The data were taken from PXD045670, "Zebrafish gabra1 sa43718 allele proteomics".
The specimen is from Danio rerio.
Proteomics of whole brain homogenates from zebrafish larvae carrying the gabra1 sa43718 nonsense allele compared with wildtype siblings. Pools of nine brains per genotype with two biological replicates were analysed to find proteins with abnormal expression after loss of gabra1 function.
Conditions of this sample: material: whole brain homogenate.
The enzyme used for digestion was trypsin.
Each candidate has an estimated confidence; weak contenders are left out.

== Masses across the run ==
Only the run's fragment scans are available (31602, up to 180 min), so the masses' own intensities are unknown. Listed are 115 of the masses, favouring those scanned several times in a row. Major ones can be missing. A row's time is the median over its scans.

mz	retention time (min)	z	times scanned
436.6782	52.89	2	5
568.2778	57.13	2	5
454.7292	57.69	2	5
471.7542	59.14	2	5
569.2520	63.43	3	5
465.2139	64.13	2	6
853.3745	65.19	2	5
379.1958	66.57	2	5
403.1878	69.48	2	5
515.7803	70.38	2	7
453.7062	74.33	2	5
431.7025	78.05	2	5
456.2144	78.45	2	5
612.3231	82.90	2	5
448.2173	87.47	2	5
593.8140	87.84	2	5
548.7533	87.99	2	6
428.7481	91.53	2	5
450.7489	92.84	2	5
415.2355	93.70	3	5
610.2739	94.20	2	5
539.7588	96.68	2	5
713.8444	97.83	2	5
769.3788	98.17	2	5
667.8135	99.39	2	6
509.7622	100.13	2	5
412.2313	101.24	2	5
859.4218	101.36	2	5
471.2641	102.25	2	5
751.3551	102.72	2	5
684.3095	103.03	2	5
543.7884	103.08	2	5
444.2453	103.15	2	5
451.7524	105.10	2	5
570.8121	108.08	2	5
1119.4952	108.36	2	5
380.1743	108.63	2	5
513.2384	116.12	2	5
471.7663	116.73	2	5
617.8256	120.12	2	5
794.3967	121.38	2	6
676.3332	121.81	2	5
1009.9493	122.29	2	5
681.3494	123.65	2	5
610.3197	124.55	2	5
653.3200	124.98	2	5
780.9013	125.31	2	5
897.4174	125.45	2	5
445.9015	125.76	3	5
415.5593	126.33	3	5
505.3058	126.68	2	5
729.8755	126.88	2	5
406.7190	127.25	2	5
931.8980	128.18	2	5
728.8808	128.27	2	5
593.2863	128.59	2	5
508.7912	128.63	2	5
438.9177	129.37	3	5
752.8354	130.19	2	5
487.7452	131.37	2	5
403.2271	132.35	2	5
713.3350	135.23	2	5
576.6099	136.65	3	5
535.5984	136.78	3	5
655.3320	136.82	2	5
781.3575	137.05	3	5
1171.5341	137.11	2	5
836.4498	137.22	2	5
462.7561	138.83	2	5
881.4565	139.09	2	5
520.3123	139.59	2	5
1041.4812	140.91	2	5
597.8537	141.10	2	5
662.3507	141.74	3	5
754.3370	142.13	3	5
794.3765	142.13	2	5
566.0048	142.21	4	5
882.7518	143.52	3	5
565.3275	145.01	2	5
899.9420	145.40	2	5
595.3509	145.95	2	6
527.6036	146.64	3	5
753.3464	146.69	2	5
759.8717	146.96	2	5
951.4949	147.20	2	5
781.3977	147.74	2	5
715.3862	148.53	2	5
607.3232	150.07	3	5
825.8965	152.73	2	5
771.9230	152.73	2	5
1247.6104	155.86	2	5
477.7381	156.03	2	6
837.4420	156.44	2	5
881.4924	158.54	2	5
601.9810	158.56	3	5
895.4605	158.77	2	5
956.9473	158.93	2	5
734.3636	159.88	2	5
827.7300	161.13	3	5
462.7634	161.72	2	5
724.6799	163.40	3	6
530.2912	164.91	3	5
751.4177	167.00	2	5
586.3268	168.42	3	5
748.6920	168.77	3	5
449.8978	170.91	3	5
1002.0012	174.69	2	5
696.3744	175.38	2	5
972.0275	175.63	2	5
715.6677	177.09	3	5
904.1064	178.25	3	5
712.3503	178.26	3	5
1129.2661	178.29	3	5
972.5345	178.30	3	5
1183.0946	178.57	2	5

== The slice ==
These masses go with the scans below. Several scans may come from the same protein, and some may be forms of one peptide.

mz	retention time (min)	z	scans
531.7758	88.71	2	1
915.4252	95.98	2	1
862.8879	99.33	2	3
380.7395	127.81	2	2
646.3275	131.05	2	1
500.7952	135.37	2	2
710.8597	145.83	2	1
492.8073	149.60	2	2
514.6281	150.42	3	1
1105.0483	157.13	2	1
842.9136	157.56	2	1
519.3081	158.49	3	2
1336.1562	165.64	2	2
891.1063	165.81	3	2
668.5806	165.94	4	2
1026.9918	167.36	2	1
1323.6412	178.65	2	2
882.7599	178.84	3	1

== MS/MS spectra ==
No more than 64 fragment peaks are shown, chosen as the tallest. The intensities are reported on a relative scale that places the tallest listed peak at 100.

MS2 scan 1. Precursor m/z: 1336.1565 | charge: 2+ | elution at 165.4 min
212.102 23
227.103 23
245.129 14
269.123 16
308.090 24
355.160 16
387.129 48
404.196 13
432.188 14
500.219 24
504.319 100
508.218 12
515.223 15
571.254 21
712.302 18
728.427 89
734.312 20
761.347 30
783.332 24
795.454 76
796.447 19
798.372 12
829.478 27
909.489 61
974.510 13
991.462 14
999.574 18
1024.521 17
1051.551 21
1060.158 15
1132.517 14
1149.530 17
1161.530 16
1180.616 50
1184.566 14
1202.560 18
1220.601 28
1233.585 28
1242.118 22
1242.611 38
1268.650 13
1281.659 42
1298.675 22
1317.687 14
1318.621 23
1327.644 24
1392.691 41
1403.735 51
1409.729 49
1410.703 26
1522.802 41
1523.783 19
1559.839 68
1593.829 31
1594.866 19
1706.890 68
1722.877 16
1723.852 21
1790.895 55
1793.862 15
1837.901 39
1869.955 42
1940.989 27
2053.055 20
Interpreted peaks: 504.319: y(4) | 795.454: y(7) | 909.489: y(8) | 1024.521: y(9) | 1180.616: y(11) | 1281.659: y(12) | 1409.729: y(13) | 1522.802: y(14) | 1593.829: y(15) | 1722.877: y(16) | 1837.901: y(17) | 1242.118: y(23)^2 | 1392.691: y(13)-NH3 | 1184.566: y(22)-H2O^2 | 1233.585: y(23)-NH3^2 | 1327.644: parent-NH3^2 | 269.123: internal PNG | 432.188: internal PNGY | 1242.611: y(23)^2+i
Candidate sequences:
1) STPNGYTLDEAIQTGVDNPGHPFIK | 99%
Likely also present: ETPEC(+57.02)LAYFGVSESTGLTPEQVKK/2 at m/z 1335.65, with 728.427: y(6) | 829.478: y(7) | 1403.735: y(13) | 1706.890: y(16) | 1869.955: y(17) | 1940.989: y(18)

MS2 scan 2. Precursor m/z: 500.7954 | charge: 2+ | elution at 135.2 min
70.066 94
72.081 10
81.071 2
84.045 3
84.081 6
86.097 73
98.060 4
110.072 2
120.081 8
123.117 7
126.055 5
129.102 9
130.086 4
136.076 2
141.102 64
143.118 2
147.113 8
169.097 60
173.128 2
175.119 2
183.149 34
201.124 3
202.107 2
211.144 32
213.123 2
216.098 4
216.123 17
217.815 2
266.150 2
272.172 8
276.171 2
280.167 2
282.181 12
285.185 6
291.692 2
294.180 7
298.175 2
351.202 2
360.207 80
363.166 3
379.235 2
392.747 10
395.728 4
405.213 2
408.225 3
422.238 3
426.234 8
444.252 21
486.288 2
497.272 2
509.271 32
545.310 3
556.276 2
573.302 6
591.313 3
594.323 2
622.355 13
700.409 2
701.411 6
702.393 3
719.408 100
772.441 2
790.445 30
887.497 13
Interpreted peaks: 147.113: y(1) | 294.180: y(2) | 422.238: y(3) | 509.271: y(4) | 622.355: y(5) | 719.408: y(6) | 360.207: y(6)^2 | 790.445: y(7) | 395.728: y(7)^2 | 887.497: y(8) | 444.252: y(8)^2 | 211.144: b(2) | 282.181: b(3) | 379.235: b(4) | 129.102: y(1)-H2O | 130.086: y(1)-NH3 | 276.171: y(2)-H2O | 405.213: y(3)-NH3 | 351.202: y(6)-H2O^2 | 772.441: y(7)-H2O | 183.149: a(2) | 141.102: internal PA-CO | 169.097: internal PA | 173.128: internal IS-CO | 201.124: internal IS | 216.098: internal SQ | 266.150: internal PAP | 280.167: internal PIS-H2O | 298.175: internal PIS | 363.166: internal SQF | 426.234: internal PISQ | 573.302: internal PISQF | 594.323: internal PAPISQ | 70.066: imm P | 84.045: imm Q-NH3 | 84.081: imm K-NH3 | 86.097: imm L/I | 120.081: imm F
Candidate sequences:
1) IPAPISQFK | 99%

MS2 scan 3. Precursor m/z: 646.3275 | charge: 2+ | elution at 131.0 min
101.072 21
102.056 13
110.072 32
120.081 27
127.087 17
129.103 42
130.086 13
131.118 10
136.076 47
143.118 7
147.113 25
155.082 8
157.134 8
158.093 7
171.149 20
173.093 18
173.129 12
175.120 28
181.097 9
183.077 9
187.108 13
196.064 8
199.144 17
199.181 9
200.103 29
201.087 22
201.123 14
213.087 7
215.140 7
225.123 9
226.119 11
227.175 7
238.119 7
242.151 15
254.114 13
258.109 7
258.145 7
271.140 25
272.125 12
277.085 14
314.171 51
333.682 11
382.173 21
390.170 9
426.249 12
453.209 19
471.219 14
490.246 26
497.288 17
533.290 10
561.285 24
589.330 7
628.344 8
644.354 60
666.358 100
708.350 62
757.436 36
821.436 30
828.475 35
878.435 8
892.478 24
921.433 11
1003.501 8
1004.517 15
Interpreted peaks: 175.120: y(1) | 490.246: y(4) | 561.285: y(5) | 708.350: y(6) | 821.436: y(7) | 892.478: y(8) | 201.087: b(2) | 272.125: b(3) | 471.219: b(5) | 158.093: y(1)-NH3 | 426.249: y(4)-CH4SO | 497.288: y(5)-CH4SO | 644.354: y(6)-CH4SO | 757.436: y(7)-CH4SO | 828.475: y(8)-CH4SO | 1003.501: y(9)-NH3 | 183.077: b(2)-H2O | 254.114: b(3)-H2O | 382.173: b(4)-H2O | 453.209: b(5)-H2O | 102.056: a(1) | 173.093: a(2) | 271.140: internal AAQ | 101.072: imm Q | 120.081: imm F
Candidate sequences:
1) EAAQAIFAPM(+15.99)AR | 90%
2) EAAQAIFPSMAR | 10%
Different peptides fit this precursor.

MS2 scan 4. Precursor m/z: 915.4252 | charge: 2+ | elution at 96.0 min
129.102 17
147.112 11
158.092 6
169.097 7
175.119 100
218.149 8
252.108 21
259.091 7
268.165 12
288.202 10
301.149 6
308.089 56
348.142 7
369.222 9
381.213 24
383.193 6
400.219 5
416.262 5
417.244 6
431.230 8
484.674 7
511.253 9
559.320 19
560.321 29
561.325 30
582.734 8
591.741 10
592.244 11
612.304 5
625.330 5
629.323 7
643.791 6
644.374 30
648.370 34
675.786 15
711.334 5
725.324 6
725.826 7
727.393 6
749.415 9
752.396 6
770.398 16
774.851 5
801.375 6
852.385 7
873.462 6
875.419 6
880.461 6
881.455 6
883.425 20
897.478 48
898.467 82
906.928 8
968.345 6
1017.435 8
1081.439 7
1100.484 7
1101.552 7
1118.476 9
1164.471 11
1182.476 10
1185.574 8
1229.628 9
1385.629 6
Interpreted peaks: 147.112: y(1) | 218.149: y(2) | 381.213: y(3) | 648.370: y(6) | 749.415: y(7) | 252.108: b(2) | 968.345: b(8) | 484.674: b(8)^2 | 1182.476: b(10) | 591.741: b(10)^2 | 675.786: b(12)^2 | 725.324: b(13)^2 | 129.102: y(1)-H2O | 348.142: b(3)-H2O | 1017.435: b(9)-CH4SO | 1118.476: b(10)-CH4SO | 1164.471: b(10)-H2O | 582.734: b(10)-H2O^2 | 1385.629: b(13)-CH4SO | 883.425: parent-CH4SO^2 | 268.165: internal PAV | 431.230: internal PAVY | 592.244: b(10)^2+i | 725.826: b(13)^2+i
Candidate sequences:
1) HNNC(+57.02)M(+15.99)ASHLTPAVYAK | 99%

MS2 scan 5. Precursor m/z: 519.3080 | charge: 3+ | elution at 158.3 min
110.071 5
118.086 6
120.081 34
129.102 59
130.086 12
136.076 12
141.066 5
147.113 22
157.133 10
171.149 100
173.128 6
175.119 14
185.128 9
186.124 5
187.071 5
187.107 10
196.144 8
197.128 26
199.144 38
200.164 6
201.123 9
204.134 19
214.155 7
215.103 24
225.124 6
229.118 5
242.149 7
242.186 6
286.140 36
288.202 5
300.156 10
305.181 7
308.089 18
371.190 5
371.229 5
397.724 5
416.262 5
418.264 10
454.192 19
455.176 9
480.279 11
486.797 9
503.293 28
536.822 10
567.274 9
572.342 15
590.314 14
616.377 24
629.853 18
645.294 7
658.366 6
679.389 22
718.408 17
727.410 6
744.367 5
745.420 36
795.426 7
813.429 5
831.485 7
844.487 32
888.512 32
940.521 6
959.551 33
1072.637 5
Interpreted peaks: 147.113: y(1) | 204.134: y(2) | 305.181: y(3) | 418.264: y(4) | 590.314: y(6) | 718.408: y(7) | 888.512: y(9) | 959.551: y(10) | 480.279: y(10)^2 | 1072.637: y(11) | 536.822: y(11)^2 | 572.342: y(12)^2 | 629.853: y(13)^2 | 679.389: y(14)^2 | 199.144: b(2) | 129.102: y(1)-H2O | 130.086: y(1)-NH3 | 186.124: y(2)-H2O | 187.107: y(2)-NH3 | 201.123: y(4)-NH3^2 | 171.149: a(2) | 157.133: internal AL-CO | 185.128: internal AL | 187.071: internal DA | 215.103: internal VD | 229.118: internal DL | 242.186: internal LK | 286.140: internal VDA | 300.156: internal DAL | 371.190: internal DALA
Candidate sequences:
1) VVVDALAGLKGDLTGK | 99%
Likely also present: QLDDLKVELSQLR/3 at m/z 519.63, with 175.119: y(1) | 242.149: b(2) | 288.202: y(2) | 416.262: y(3) | 503.293: y(4) | 616.377: y(5) | 745.420: y(6) | 844.487: y(7)

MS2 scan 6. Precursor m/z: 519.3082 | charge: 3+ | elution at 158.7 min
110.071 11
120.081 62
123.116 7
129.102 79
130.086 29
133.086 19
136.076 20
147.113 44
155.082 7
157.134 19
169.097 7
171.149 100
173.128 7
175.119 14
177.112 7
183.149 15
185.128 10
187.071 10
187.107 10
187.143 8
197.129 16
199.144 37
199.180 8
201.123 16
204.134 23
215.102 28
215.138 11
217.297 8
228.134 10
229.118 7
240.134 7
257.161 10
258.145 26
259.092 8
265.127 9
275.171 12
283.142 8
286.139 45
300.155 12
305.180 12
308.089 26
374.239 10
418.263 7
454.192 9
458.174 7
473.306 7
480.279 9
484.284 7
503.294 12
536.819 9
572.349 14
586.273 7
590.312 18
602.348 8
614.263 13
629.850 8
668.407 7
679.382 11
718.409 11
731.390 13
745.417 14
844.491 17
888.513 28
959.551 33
Same precursor as scan 5 and at about the same time. Shared peaks include scan 5's y(7), y(9), y(10), y(10)^2, y(11)^2, y(12)^2, y(13)^2 and y(14)^2.
Interpreted peaks: 147.113: y(1) | 204.134: y(2) | 305.180: y(3) | 418.263: y(4) | 590.312: y(6) | 718.409: y(7) | 888.513: y(9) | 959.551: y(10) | 480.279: y(10)^2 | 536.819: y(11)^2 | 572.349: y(12)^2 | 629.850: y(13)^2 | 679.382: y(14)^2 | 199.144: b(2) | 484.284: b(5) | 668.407: b(7) | 129.102: y(1)-H2O | 130.086: y(1)-NH3 | 187.107: y(2)-NH3 | 201.123: y(4)-NH3^2 | 258.145: y(5)-H2O^2 | 171.149: a(2) | 157.134: internal AL-CO | 185.128: internal AL | 187.071: internal DA | 187.143: internal LT-CO | 197.129: internal LT-H2O | 215.102: internal VD | 215.138: internal LT | 229.118: internal DL | 286.139: internal VDA | 300.155: internal DAL
Candidate sequences:
1) VVVDALAGLKGDLTGK | 99%

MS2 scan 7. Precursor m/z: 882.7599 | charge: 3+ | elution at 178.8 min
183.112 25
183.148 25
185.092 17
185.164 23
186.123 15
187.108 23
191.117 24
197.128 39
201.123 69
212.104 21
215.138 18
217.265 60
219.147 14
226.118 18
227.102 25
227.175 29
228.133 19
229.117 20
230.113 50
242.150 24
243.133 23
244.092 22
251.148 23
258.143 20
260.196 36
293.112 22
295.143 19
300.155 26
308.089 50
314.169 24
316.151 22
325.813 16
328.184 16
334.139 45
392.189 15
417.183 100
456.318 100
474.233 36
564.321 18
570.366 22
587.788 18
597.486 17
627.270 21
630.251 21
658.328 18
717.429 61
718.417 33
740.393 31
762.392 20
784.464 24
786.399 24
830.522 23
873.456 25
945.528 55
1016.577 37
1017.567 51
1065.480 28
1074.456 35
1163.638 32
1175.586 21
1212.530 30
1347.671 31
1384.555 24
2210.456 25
Interpreted peaks: 260.196: y(2) | 456.318: y(4) | 570.366: y(5) | 717.429: y(6) | 830.522: y(7) | 945.528: y(8) | 1016.577: y(9) | 1163.638: y(10) | 201.123: b(2) | 258.143: b(3) | 1384.555: b(13) | 183.112: b(2)-H2O | 228.133: internal VAG | 244.092: internal AGD | 300.155: internal ADI | 334.139: internal FAD
Candidate sequences:
1) TVGM(+15.99)VAGDEESYEVFADIFNPVIK | 90%

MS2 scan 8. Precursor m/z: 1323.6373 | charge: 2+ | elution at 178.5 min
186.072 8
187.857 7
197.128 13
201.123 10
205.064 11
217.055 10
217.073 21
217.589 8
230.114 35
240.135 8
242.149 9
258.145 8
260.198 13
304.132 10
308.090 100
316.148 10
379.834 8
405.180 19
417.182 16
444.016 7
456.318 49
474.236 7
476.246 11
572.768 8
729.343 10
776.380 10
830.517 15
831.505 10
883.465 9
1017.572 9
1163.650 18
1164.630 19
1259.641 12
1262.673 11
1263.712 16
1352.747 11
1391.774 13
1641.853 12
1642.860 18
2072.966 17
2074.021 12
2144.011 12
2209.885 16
The same neutral mass as scan 7, in a different charge state and at about the same time. Shared peaks include that scan's b(2), b(3), y(2), y(4), y(7) and y(10).
Interpreted peaks: 260.198: y(2) | 456.318: y(4) | 830.517: y(7) | 1163.650: y(10) | 1391.774: y(12) | 1641.853: y(14) | 201.123: b(2) | 258.145: b(3) | 405.180: b(4) | 240.135: b(3)-H2O | 304.132: internal VGM(+15.99) | 1642.860: y(14)+i
Candidate sequences:
1) TVGM(+15.99)VAGDEESYEVFADIFNPVIK | 90%

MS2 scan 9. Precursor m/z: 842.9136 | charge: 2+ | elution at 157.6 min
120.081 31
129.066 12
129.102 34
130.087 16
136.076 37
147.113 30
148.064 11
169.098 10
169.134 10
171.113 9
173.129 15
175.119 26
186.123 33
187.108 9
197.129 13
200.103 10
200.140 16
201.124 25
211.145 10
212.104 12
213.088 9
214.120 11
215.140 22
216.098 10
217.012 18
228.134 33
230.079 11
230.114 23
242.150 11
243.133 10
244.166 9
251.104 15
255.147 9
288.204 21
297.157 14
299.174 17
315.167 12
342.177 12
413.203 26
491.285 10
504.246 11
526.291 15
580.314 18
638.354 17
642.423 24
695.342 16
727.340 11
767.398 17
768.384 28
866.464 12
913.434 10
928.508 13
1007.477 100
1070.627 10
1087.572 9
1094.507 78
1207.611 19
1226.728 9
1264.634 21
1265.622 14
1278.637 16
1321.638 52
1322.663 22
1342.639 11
Interpreted peaks: 175.119: y(1) | 288.204: y(2) | 580.314: y(4) | 695.342: y(5) | 1007.477: y(8) | 504.246: y(8)^2 | 1094.507: y(9) | 1207.611: y(10) | 1264.634: y(11) | 1321.638: y(12) | 251.104: b(2) | 228.134: internal IGG | 315.167: internal SIGG | 136.076: imm Y
Candidate sequences:
1) YSIGGLSPNTDYEIR | 99%

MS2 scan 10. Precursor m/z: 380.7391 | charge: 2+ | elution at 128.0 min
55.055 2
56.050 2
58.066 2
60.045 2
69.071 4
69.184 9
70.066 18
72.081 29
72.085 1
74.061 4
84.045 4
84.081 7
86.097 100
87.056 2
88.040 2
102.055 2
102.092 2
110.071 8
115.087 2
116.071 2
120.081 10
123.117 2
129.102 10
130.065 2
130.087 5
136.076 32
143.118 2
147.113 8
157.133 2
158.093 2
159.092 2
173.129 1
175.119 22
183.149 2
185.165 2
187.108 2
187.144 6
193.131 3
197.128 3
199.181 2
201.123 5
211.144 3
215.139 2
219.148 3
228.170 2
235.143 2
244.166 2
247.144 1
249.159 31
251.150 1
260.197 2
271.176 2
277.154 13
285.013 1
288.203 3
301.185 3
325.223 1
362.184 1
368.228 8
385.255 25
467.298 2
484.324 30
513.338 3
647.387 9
Interpreted peaks: no assignments
Candidate sequences: unassigned

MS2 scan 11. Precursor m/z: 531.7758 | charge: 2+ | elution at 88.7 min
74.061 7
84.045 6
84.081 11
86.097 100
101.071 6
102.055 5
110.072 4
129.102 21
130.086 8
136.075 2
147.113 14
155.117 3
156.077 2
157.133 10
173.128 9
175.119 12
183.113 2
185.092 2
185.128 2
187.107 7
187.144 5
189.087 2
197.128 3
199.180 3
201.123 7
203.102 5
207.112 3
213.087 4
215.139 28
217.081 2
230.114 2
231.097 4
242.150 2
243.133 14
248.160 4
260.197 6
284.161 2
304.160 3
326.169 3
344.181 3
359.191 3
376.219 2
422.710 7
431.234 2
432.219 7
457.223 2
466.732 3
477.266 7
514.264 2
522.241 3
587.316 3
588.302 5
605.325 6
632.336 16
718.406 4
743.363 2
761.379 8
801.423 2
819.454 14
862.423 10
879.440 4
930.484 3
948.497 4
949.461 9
Interpreted peaks: 175.119: y(1) | 304.160: y(2) | 432.219: y(3) | 632.336: y(5) | 761.379: y(6) | 862.423: y(7) | 949.461: y(8) | 201.123: b(2) | 514.264: y(4)-NH3 | 743.363: y(6)-H2O | 422.710: y(7)-H2O^2 | 183.113: b(2)-H2O | 284.161: b(3)-H2O | 173.128: a(2) | 189.087: internal ST | 203.102: internal TE-CO | 213.087: internal TE-H2O | 231.097: internal TE | 74.061: imm T | 84.045: imm E-H2O | 86.097: imm L/I | 101.071: imm Q | 102.055: imm E
Candidate sequences:
1) LSTETVQER | 99%

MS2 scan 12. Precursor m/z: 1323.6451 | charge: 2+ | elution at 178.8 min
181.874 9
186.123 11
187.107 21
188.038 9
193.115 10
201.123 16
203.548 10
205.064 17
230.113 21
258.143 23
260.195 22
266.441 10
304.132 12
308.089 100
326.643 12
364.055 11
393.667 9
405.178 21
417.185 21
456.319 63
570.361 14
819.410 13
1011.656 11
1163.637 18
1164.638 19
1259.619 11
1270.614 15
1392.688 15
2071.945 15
Same precursor as scan 8 and at about the same time. The peaks in common include scan 8's b(2), b(3), b(4), y(2), y(4) and y(10).
Interpreted peaks: 260.195: y(2) | 456.319: y(4) | 570.361: y(5) | 1163.637: y(10) | 2071.945: y(18) | 201.123: b(2) | 258.143: b(3) | 405.178: b(4) | 304.132: internal VGM(+15.99) | 1164.638: y(10)+i
Candidate sequences:
1) TVGM(+15.99)VAGDEESYEVFADIFNPVIK | 90%

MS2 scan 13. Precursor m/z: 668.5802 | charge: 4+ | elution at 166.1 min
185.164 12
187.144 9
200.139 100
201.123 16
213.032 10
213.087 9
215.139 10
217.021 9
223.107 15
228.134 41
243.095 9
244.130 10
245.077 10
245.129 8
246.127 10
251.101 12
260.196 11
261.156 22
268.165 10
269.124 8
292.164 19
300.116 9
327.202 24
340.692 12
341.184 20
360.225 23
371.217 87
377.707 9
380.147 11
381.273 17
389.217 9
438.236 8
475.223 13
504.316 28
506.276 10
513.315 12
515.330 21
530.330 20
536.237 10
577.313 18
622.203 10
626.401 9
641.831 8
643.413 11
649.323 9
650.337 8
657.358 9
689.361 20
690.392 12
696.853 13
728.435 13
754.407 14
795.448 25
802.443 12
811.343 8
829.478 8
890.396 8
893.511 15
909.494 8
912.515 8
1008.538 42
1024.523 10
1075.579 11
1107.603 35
Same neutral mass as scan 1, in a different charge state. Recurring here: that scan's y(4), y(7), y(8) and y(9).
Interpreted peaks: 260.196: y(2) | 504.316: y(4) | 795.448: y(7) | 909.494: y(8) | 1024.523: y(9) | 341.184: y(6)-NH3^2 | 696.853: y(13)-NH3^2
Candidate sequences:
1) STPNGYTLDEAIQTGVDNPGHPFIK | 60%
2) other | 40%
Likely also present: NLVDSYIGIVNK/2 at m/z 667.87, with 228.134: b(2) | 261.156: y(2) | 327.202: b(3) | 360.225: y(3) | 530.330: y(5) | 643.413: y(6) | 893.511: y(8) | 1008.538: y(9) | 1107.603: y(10)

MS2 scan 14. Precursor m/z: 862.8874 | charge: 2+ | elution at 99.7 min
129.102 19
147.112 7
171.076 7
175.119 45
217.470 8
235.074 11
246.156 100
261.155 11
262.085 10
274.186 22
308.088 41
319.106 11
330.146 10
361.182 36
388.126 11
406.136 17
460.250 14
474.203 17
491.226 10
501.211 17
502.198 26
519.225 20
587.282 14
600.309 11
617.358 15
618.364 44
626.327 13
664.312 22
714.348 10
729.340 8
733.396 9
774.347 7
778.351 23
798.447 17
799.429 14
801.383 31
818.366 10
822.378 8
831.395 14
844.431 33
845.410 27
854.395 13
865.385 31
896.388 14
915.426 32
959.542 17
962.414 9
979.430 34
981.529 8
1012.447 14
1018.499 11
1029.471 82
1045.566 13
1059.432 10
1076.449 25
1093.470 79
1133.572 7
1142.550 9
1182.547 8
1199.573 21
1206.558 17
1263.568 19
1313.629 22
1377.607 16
Interpreted peaks: 175.119: y(1) | 246.156: y(2) | 361.182: y(3) | 460.250: y(4) | 664.312: y(6) | 778.351: y(7) | 865.385: y(8) | 979.430: y(9) | 1093.470: y(10) | 1206.558: y(11) | 1263.568: y(12) | 1377.607: y(13) | 519.225: b(5) | 600.309: y(6)-CH4SO | 714.348: y(7)-CH4SO | 801.383: y(8)-CH4SO | 915.426: y(9)-CH4SO | 962.414: y(9)-NH3 | 1029.471: y(10)-CH4SO | 1076.449: y(10)-NH3 | 1142.550: y(11)-CH4SO | 1199.573: y(12)-CH4SO | 330.146: b(3)-H2O | 501.211: b(5)-H2O | 502.198: b(5)-NH3 | 491.226: a(5) | 235.074: internal SM(+15.99) | 262.085: internal M(+15.99)N | 319.106: internal M(+15.99)NG | 406.136: internal SM(+15.99)NG
Candidate sequences:
1) ISM(+15.99)NGINNSNGM(+15.99)VDAR | 99%

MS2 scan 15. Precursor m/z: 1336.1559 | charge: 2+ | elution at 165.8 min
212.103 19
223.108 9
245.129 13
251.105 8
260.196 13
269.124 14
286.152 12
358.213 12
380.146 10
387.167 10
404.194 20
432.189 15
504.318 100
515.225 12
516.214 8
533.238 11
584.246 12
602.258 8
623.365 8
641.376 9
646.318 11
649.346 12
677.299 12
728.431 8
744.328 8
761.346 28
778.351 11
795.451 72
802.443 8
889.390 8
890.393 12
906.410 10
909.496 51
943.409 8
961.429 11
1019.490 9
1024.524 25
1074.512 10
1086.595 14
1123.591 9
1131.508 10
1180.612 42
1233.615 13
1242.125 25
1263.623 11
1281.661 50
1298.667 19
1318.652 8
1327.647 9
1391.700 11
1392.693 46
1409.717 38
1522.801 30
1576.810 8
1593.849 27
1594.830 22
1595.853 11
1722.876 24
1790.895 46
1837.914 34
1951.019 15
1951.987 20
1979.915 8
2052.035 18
Same precursor as scan 1 and at about the same time. The peaks in common include scan 1's y(11), y(12), y(13), y(14), y(15), y(16), y(17) and y(23)^2.
Interpreted peaks: 260.196: y(2) | 504.318: y(4) | 641.376: y(5) | 795.451: y(7) | 909.496: y(8) | 1024.524: y(9) | 1123.591: y(10) | 1180.612: y(11) | 1281.661: y(12) | 1409.717: y(13) | 1522.801: y(14) | 1593.849: y(15) | 1722.876: y(16) | 1837.914: y(17) | 2052.035: y(19) | 1242.125: y(23)^2 | 1391.700: y(13)-H2O | 1392.693: y(13)-NH3 | 1576.810: y(15)-NH3 | 1233.615: y(23)-NH3^2 | 602.258: b(6)-H2O | 1131.508: b(11)-H2O | 1327.647: parent-NH3^2 | 212.103: internal PN | 245.129: internal PF | 269.124: internal PNG | 358.213: internal PFI | 432.189: internal PNGY | 533.238: internal PNGYT | 646.318: internal PNGYTL | 649.346: internal PGHPFI
Candidate sequences:
1) STPNGYTLDEAIQTGVDNPGHPFIK | 99%

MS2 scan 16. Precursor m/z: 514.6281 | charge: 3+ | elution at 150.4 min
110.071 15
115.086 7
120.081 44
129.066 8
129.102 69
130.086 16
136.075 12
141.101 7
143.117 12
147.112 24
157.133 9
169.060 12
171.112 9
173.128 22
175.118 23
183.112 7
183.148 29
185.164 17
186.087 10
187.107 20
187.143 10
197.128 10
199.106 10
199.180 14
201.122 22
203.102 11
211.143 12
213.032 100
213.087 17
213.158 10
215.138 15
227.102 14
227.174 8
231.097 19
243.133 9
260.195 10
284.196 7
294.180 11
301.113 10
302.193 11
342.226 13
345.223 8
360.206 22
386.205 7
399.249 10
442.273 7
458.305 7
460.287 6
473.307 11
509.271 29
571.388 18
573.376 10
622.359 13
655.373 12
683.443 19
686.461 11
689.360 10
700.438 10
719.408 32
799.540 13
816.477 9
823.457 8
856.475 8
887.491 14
Relative to scan 2, the neutral mass is about 541.29 Da heavier. The peaks in common include that scan's y(1), y(2), y(4), y(5), y(6), y(6)^2 and y(8). Shifted by that mass: that scan's b(3) to 823.457 (b(8) here).
Interpreted peaks: 147.112: y(1) | 294.180: y(2) | 509.271: y(4) | 622.359: y(5) | 719.408: y(6) | 360.206: y(6)^2 | 887.491: y(8) | 186.087: b(2) | 301.113: b(3) | 655.373: b(6) | 823.457: b(8) | 129.102: y(1)-H2O | 130.086: y(1)-NH3 | 169.060: b(2)-NH3 | 120.081: imm F
Candidate sequences:
1) GQDIKIPAPISQFK | 99%

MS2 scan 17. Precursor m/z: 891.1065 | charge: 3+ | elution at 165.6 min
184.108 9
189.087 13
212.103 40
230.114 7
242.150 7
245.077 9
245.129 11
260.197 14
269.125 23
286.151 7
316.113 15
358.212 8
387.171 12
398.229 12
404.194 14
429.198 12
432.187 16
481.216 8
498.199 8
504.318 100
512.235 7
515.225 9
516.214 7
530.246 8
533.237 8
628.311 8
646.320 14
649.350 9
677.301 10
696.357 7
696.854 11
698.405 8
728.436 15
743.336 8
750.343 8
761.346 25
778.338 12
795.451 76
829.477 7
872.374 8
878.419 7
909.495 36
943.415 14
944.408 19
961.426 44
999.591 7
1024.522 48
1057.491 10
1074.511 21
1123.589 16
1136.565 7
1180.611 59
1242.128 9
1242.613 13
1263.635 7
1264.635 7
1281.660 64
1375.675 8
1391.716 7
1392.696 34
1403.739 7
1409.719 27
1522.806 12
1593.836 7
The same neutral mass as scan 15, in a different charge state and at about the same time. Recurring here: scan 15's y(8), y(9), y(10), y(11), y(12), y(13), y(14) and y(15).
Interpreted peaks: 260.197: y(2) | 504.318: y(4) | 698.405: y(6) | 795.451: y(7) | 398.229: y(7)^2 | 909.495: y(8) | 1024.522: y(9) | 1123.589: y(10) | 1180.611: y(11) | 1281.660: y(12) | 1409.719: y(13) | 1522.806: y(14) | 1593.836: y(15) | 1136.565: y(21)^2 | 189.087: b(2) | 1264.635: y(12)-NH3 | 1391.716: y(13)-H2O | 1392.696: y(13)-NH3 | 696.357: y(13)-H2O^2 | 696.854: y(13)-NH3^2 | 184.108: internal PN-CO | 212.103: internal PN | 230.114: internal QT | 242.150: internal IQ | 245.077: internal DE | 245.129: internal PF | 269.125: internal PNG | 316.113: internal DEA | 358.212: internal PFI | 429.198: internal LDEA | 432.187: internal PNGY | 533.237: internal PNGYT | 646.320: internal PNGYTL | 649.350: internal PGHPFI
Candidate sequences:
1) STPNGYTLDEAIQTGVDNPGHPFIK | 99%

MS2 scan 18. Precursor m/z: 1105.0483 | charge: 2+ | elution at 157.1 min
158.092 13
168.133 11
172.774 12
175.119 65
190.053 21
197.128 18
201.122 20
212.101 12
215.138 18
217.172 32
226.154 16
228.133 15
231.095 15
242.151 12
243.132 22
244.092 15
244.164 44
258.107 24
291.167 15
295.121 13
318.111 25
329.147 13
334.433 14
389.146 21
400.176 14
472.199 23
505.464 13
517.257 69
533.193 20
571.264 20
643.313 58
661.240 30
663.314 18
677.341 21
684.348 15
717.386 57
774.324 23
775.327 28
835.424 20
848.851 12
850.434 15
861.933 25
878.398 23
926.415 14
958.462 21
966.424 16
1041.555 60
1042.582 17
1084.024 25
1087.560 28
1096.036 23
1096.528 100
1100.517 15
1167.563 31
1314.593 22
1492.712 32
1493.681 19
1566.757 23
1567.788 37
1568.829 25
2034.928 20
Interpreted peaks: 175.119: y(1) | 717.386: y(6) | 1167.563: y(10) | 1566.757: y(15) | 643.313: b(7) | 1492.712: b(16) | 158.092: y(1)-NH3 | 1096.036: parent-H2O^2 | 1096.528: parent-NH3^2 | 228.133: internal AVG | 242.151: internal AAV | 329.147: internal GGVD
Candidate sequences:
1) RGTGGVDTAAVGSTFDISNLDR | 60%
2) other | 40%

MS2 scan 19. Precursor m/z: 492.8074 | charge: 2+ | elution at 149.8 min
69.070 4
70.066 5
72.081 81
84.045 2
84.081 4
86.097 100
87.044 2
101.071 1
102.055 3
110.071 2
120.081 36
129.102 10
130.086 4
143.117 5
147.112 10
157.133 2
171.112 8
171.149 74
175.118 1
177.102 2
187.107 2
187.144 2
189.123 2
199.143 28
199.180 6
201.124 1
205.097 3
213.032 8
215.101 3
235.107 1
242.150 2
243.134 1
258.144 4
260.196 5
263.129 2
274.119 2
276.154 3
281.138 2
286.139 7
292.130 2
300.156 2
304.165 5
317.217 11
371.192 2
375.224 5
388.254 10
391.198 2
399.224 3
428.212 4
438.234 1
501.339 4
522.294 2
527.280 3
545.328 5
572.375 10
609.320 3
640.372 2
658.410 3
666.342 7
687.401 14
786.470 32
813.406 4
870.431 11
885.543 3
Compared with scan 5, this peptide measures about 571.30 Da lighter. Recurring here: scan 5's b(2) and y(1). Shifted by that mass: scan 5's y(9) to 317.217 (y(3) here), y(10) to 388.254 (y(4) here), y(11) to 501.339 (y(5) here).
Interpreted peaks: 147.112: y(1) | 260.196: y(2) | 317.217: y(3) | 388.254: y(4) | 501.339: y(5) | 572.375: y(6) | 687.401: y(7) | 786.470: y(8) | 885.543: y(9) | 199.143: b(2) | 129.102: y(1)-H2O | 130.086: y(1)-NH3 | 171.149: a(2) | 143.117: internal GL-CO | 171.112: internal GL | 187.107: internal VD-CO | 215.101: internal VD | 242.150: internal LAG | 286.139: internal VDA | 300.156: internal DAL | 371.192: internal DALA | 399.224: internal VDAL | 72.081: imm V | 84.081: imm K-NH3 | 86.097: imm L/I
Candidate sequences:
1) VVVDALAGLK | 99%

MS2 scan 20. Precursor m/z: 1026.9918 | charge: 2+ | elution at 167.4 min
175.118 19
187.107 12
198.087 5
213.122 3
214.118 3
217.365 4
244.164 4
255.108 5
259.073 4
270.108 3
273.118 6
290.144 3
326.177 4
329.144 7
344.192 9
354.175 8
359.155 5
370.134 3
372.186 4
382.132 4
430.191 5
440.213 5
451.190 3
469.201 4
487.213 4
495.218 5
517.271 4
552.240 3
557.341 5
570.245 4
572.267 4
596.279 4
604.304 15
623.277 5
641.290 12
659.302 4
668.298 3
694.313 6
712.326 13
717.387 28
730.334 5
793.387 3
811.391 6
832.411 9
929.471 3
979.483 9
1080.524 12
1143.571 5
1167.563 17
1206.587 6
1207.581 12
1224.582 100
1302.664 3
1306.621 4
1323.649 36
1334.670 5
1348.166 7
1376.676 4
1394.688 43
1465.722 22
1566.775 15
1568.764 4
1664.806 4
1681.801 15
Interpreted peaks: 175.118: y(1) | 290.144: y(2) | 517.271: y(4) | 604.304: y(5) | 717.387: y(6) | 832.411: y(7) | 979.483: y(8) | 1080.524: y(9) | 1167.563: y(10) | 1224.582: y(11) | 1323.649: y(12) | 1394.688: y(13) | 1465.722: y(14) | 1566.775: y(15) | 1681.801: y(16) | 273.118: b(4) | 372.186: b(5) | 487.213: b(6) | 659.302: b(8) | 730.334: b(9) | 1306.621: y(12)-NH3 | 1376.676: y(13)-H2O | 198.087: b(3)-H2O | 255.108: b(4)-H2O | 354.175: b(5)-H2O | 469.201: b(6)-H2O | 570.245: b(7)-H2O | 641.290: b(8)-H2O | 712.326: b(9)-H2O | 811.391: b(10)-H2O | 344.192: a(5) | 214.118: internal GGV | 329.144: internal GGVD | 359.155: internal DTAA | 430.191: internal DISN
Candidate sequences:
1) GTGGVDTAAVGSTFDISNLDR | 99%

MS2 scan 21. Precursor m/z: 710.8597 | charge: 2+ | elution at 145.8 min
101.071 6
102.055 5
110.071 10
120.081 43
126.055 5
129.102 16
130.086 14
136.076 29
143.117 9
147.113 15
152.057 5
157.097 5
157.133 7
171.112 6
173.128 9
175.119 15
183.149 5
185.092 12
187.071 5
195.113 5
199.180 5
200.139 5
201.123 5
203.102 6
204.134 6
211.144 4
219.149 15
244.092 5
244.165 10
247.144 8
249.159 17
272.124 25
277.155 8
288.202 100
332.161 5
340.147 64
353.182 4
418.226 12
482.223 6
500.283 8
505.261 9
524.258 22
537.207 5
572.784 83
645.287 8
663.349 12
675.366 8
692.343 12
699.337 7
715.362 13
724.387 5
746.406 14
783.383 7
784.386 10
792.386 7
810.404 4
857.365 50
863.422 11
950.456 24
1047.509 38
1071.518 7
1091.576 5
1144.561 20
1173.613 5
Interpreted peaks: 175.119: y(1) | 288.202: y(2) | 500.283: y(4) | 663.349: y(5) | 792.386: y(6) | 863.422: y(7) | 950.456: y(8) | 1047.509: y(9) | 524.258: y(9)^2 | 1144.561: y(10) | 572.784: y(10)^2 | 277.155: b(2) | 249.159: a(2) | 157.097: internal PS-CO | 185.092: internal PS | 195.113: internal PP | 353.182: internal PPSA | 482.223: internal PPSAE | 645.287: internal PPSAEY | 102.055: imm E | 136.076: imm Y
Candidate sequences:
1) IYPPSAEYPDLR | 99%

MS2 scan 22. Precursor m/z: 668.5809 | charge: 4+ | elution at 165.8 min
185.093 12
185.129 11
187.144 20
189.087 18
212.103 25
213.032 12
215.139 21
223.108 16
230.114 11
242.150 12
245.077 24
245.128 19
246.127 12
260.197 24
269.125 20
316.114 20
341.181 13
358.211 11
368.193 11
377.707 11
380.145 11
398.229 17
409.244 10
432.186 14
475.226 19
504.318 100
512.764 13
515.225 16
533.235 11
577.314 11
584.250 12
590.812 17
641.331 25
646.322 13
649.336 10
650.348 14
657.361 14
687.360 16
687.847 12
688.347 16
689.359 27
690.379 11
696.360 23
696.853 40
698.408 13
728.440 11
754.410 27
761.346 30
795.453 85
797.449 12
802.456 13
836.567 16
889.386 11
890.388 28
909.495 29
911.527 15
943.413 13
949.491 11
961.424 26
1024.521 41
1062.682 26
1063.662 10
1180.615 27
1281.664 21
The same neutral mass as scan 15, at another charge and at about the same time. Recurring here: that scan's y(2), y(4), y(7), y(8), y(9), y(11) and y(12).
Interpreted peaks: 260.197: y(2) | 504.318: y(4) | 795.453: y(7) | 398.229: y(7)^2 | 909.495: y(8) | 1024.521: y(9) | 512.764: y(9)^2 | 1180.615: y(11) | 590.812: y(11)^2 | 1281.664: y(12) | 641.331: y(12)^2 | 189.087: b(2) | 696.360: y(13)-H2O^2 | 696.853: y(13)-NH3^2 | 269.125: internal PNG | 316.114: internal DEA | 358.211: internal PFI | 432.186: internal PNGY | 533.235: internal PNGYT | 646.322: internal PNGYTL
Candidate sequences:
1) STPNGYTLDEAIQTGVDNPGHPFIK | 90%

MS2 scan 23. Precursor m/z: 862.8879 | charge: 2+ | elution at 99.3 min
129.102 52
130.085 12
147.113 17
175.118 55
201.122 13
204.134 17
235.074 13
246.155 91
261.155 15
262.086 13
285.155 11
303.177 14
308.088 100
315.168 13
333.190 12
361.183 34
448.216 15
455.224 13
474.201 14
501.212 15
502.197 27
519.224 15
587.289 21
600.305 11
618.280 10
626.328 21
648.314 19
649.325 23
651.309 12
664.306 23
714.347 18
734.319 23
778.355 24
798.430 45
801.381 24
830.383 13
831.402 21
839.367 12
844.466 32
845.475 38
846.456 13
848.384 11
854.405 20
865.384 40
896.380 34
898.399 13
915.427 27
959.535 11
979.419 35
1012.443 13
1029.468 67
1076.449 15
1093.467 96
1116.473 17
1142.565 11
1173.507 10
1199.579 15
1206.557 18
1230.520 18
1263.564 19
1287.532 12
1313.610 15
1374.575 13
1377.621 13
The same precursor as scan 14 and at about the same time. The peaks in common include that scan's y(6), y(7), y(8), y(9), y(10), y(11), y(12) and y(13).
Interpreted peaks: 175.118: y(1) | 246.155: y(2) | 361.183: y(3) | 664.306: y(6) | 778.355: y(7) | 865.384: y(8) | 979.419: y(9) | 1093.467: y(10) | 1206.557: y(11) | 1263.564: y(12) | 1377.621: y(13) | 201.122: b(2) | 519.224: b(5) | 600.305: y(6)-CH4SO | 714.347: y(7)-CH4SO | 801.381: y(8)-CH4SO | 915.427: y(9)-CH4SO | 1029.468: y(10)-CH4SO | 1076.449: y(10)-NH3 | 1199.579: y(12)-CH4SO | 1313.610: y(13)-CH4SO | 455.224: b(5)-CH4SO | 501.212: b(5)-H2O | 502.197: b(5)-NH3 | 285.155: internal NGI
Candidate sequences:
1) ISM(+15.99)NGINNSNGM(+15.99)VDAR | 99%
Likely also present: DSM(+15.99)SGGGGYGGGGGYGSER/2 at m/z 862.34, with 448.216: y(4) | 839.367: y(9) | 896.380: y(10) | 1116.473: y(12) | 1287.532: y(15)

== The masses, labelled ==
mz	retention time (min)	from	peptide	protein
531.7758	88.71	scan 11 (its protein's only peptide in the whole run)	LSTETVQER	las1l (rests on one peptide)
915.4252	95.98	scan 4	HNNC(+57.02)M(+15.99)ASHLTPAVYAK	ckmt1
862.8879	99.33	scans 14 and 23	ISM(+15.99)NGINNSNGM(+15.99)VDAR	ube2v2
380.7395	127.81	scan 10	unlabelled	-
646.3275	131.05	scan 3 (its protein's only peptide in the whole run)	EAAQAIFAPM(+15.99)AR	vangl2 (rests on one peptide)
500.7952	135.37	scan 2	IPAPISQFK	ckmt1
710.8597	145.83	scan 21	IYPPSAEYPDLR	ckmt1
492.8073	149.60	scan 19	VVVDALAGLK	ckmt1
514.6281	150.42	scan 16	GQDIKIPAPISQFK	ckmt1
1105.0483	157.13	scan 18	RGTGGVDTAAVGSTFDISNLDR (uncertain)	ckmt1, if the peptide is right
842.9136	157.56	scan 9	YSIGGLSPNTDYEIR	ptprsa
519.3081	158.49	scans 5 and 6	VVVDALAGLKGDLTGK	ckmt1
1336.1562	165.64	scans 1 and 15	STPNGYTLDEAIQTGVDNPGHPFIK	ckmt1
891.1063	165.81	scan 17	STPNGYTLDEAIQTGVDNPGHPFIK	ckmt1
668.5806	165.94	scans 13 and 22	STPNGYTLDEAIQTGVDNPGHPFIK	ckmt1
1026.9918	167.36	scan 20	GTGGVDTAAVGSTFDISNLDR	ckmt1
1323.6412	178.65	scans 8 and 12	TVGM(+15.99)VAGDEESYEVFADIFNPVIK	ckmt1
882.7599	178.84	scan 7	TVGM(+15.99)VAGDEESYEVFADIFNPVIK	ckmt1

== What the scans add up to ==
- Scans 1, 2, 4, 5, 6, 7, 8, 12, 15, 16, 17, 19, 20, 21 and 22: 9 peptides of Creatine kinase U-type, mitochondrial (ckmt1, Q7ZUN7). These scans cover residues 47-58, 60-75, 80-128, 191-206, 355-375 and 404-417 of its 417 residues. Scans 13 and 18 may belong here too.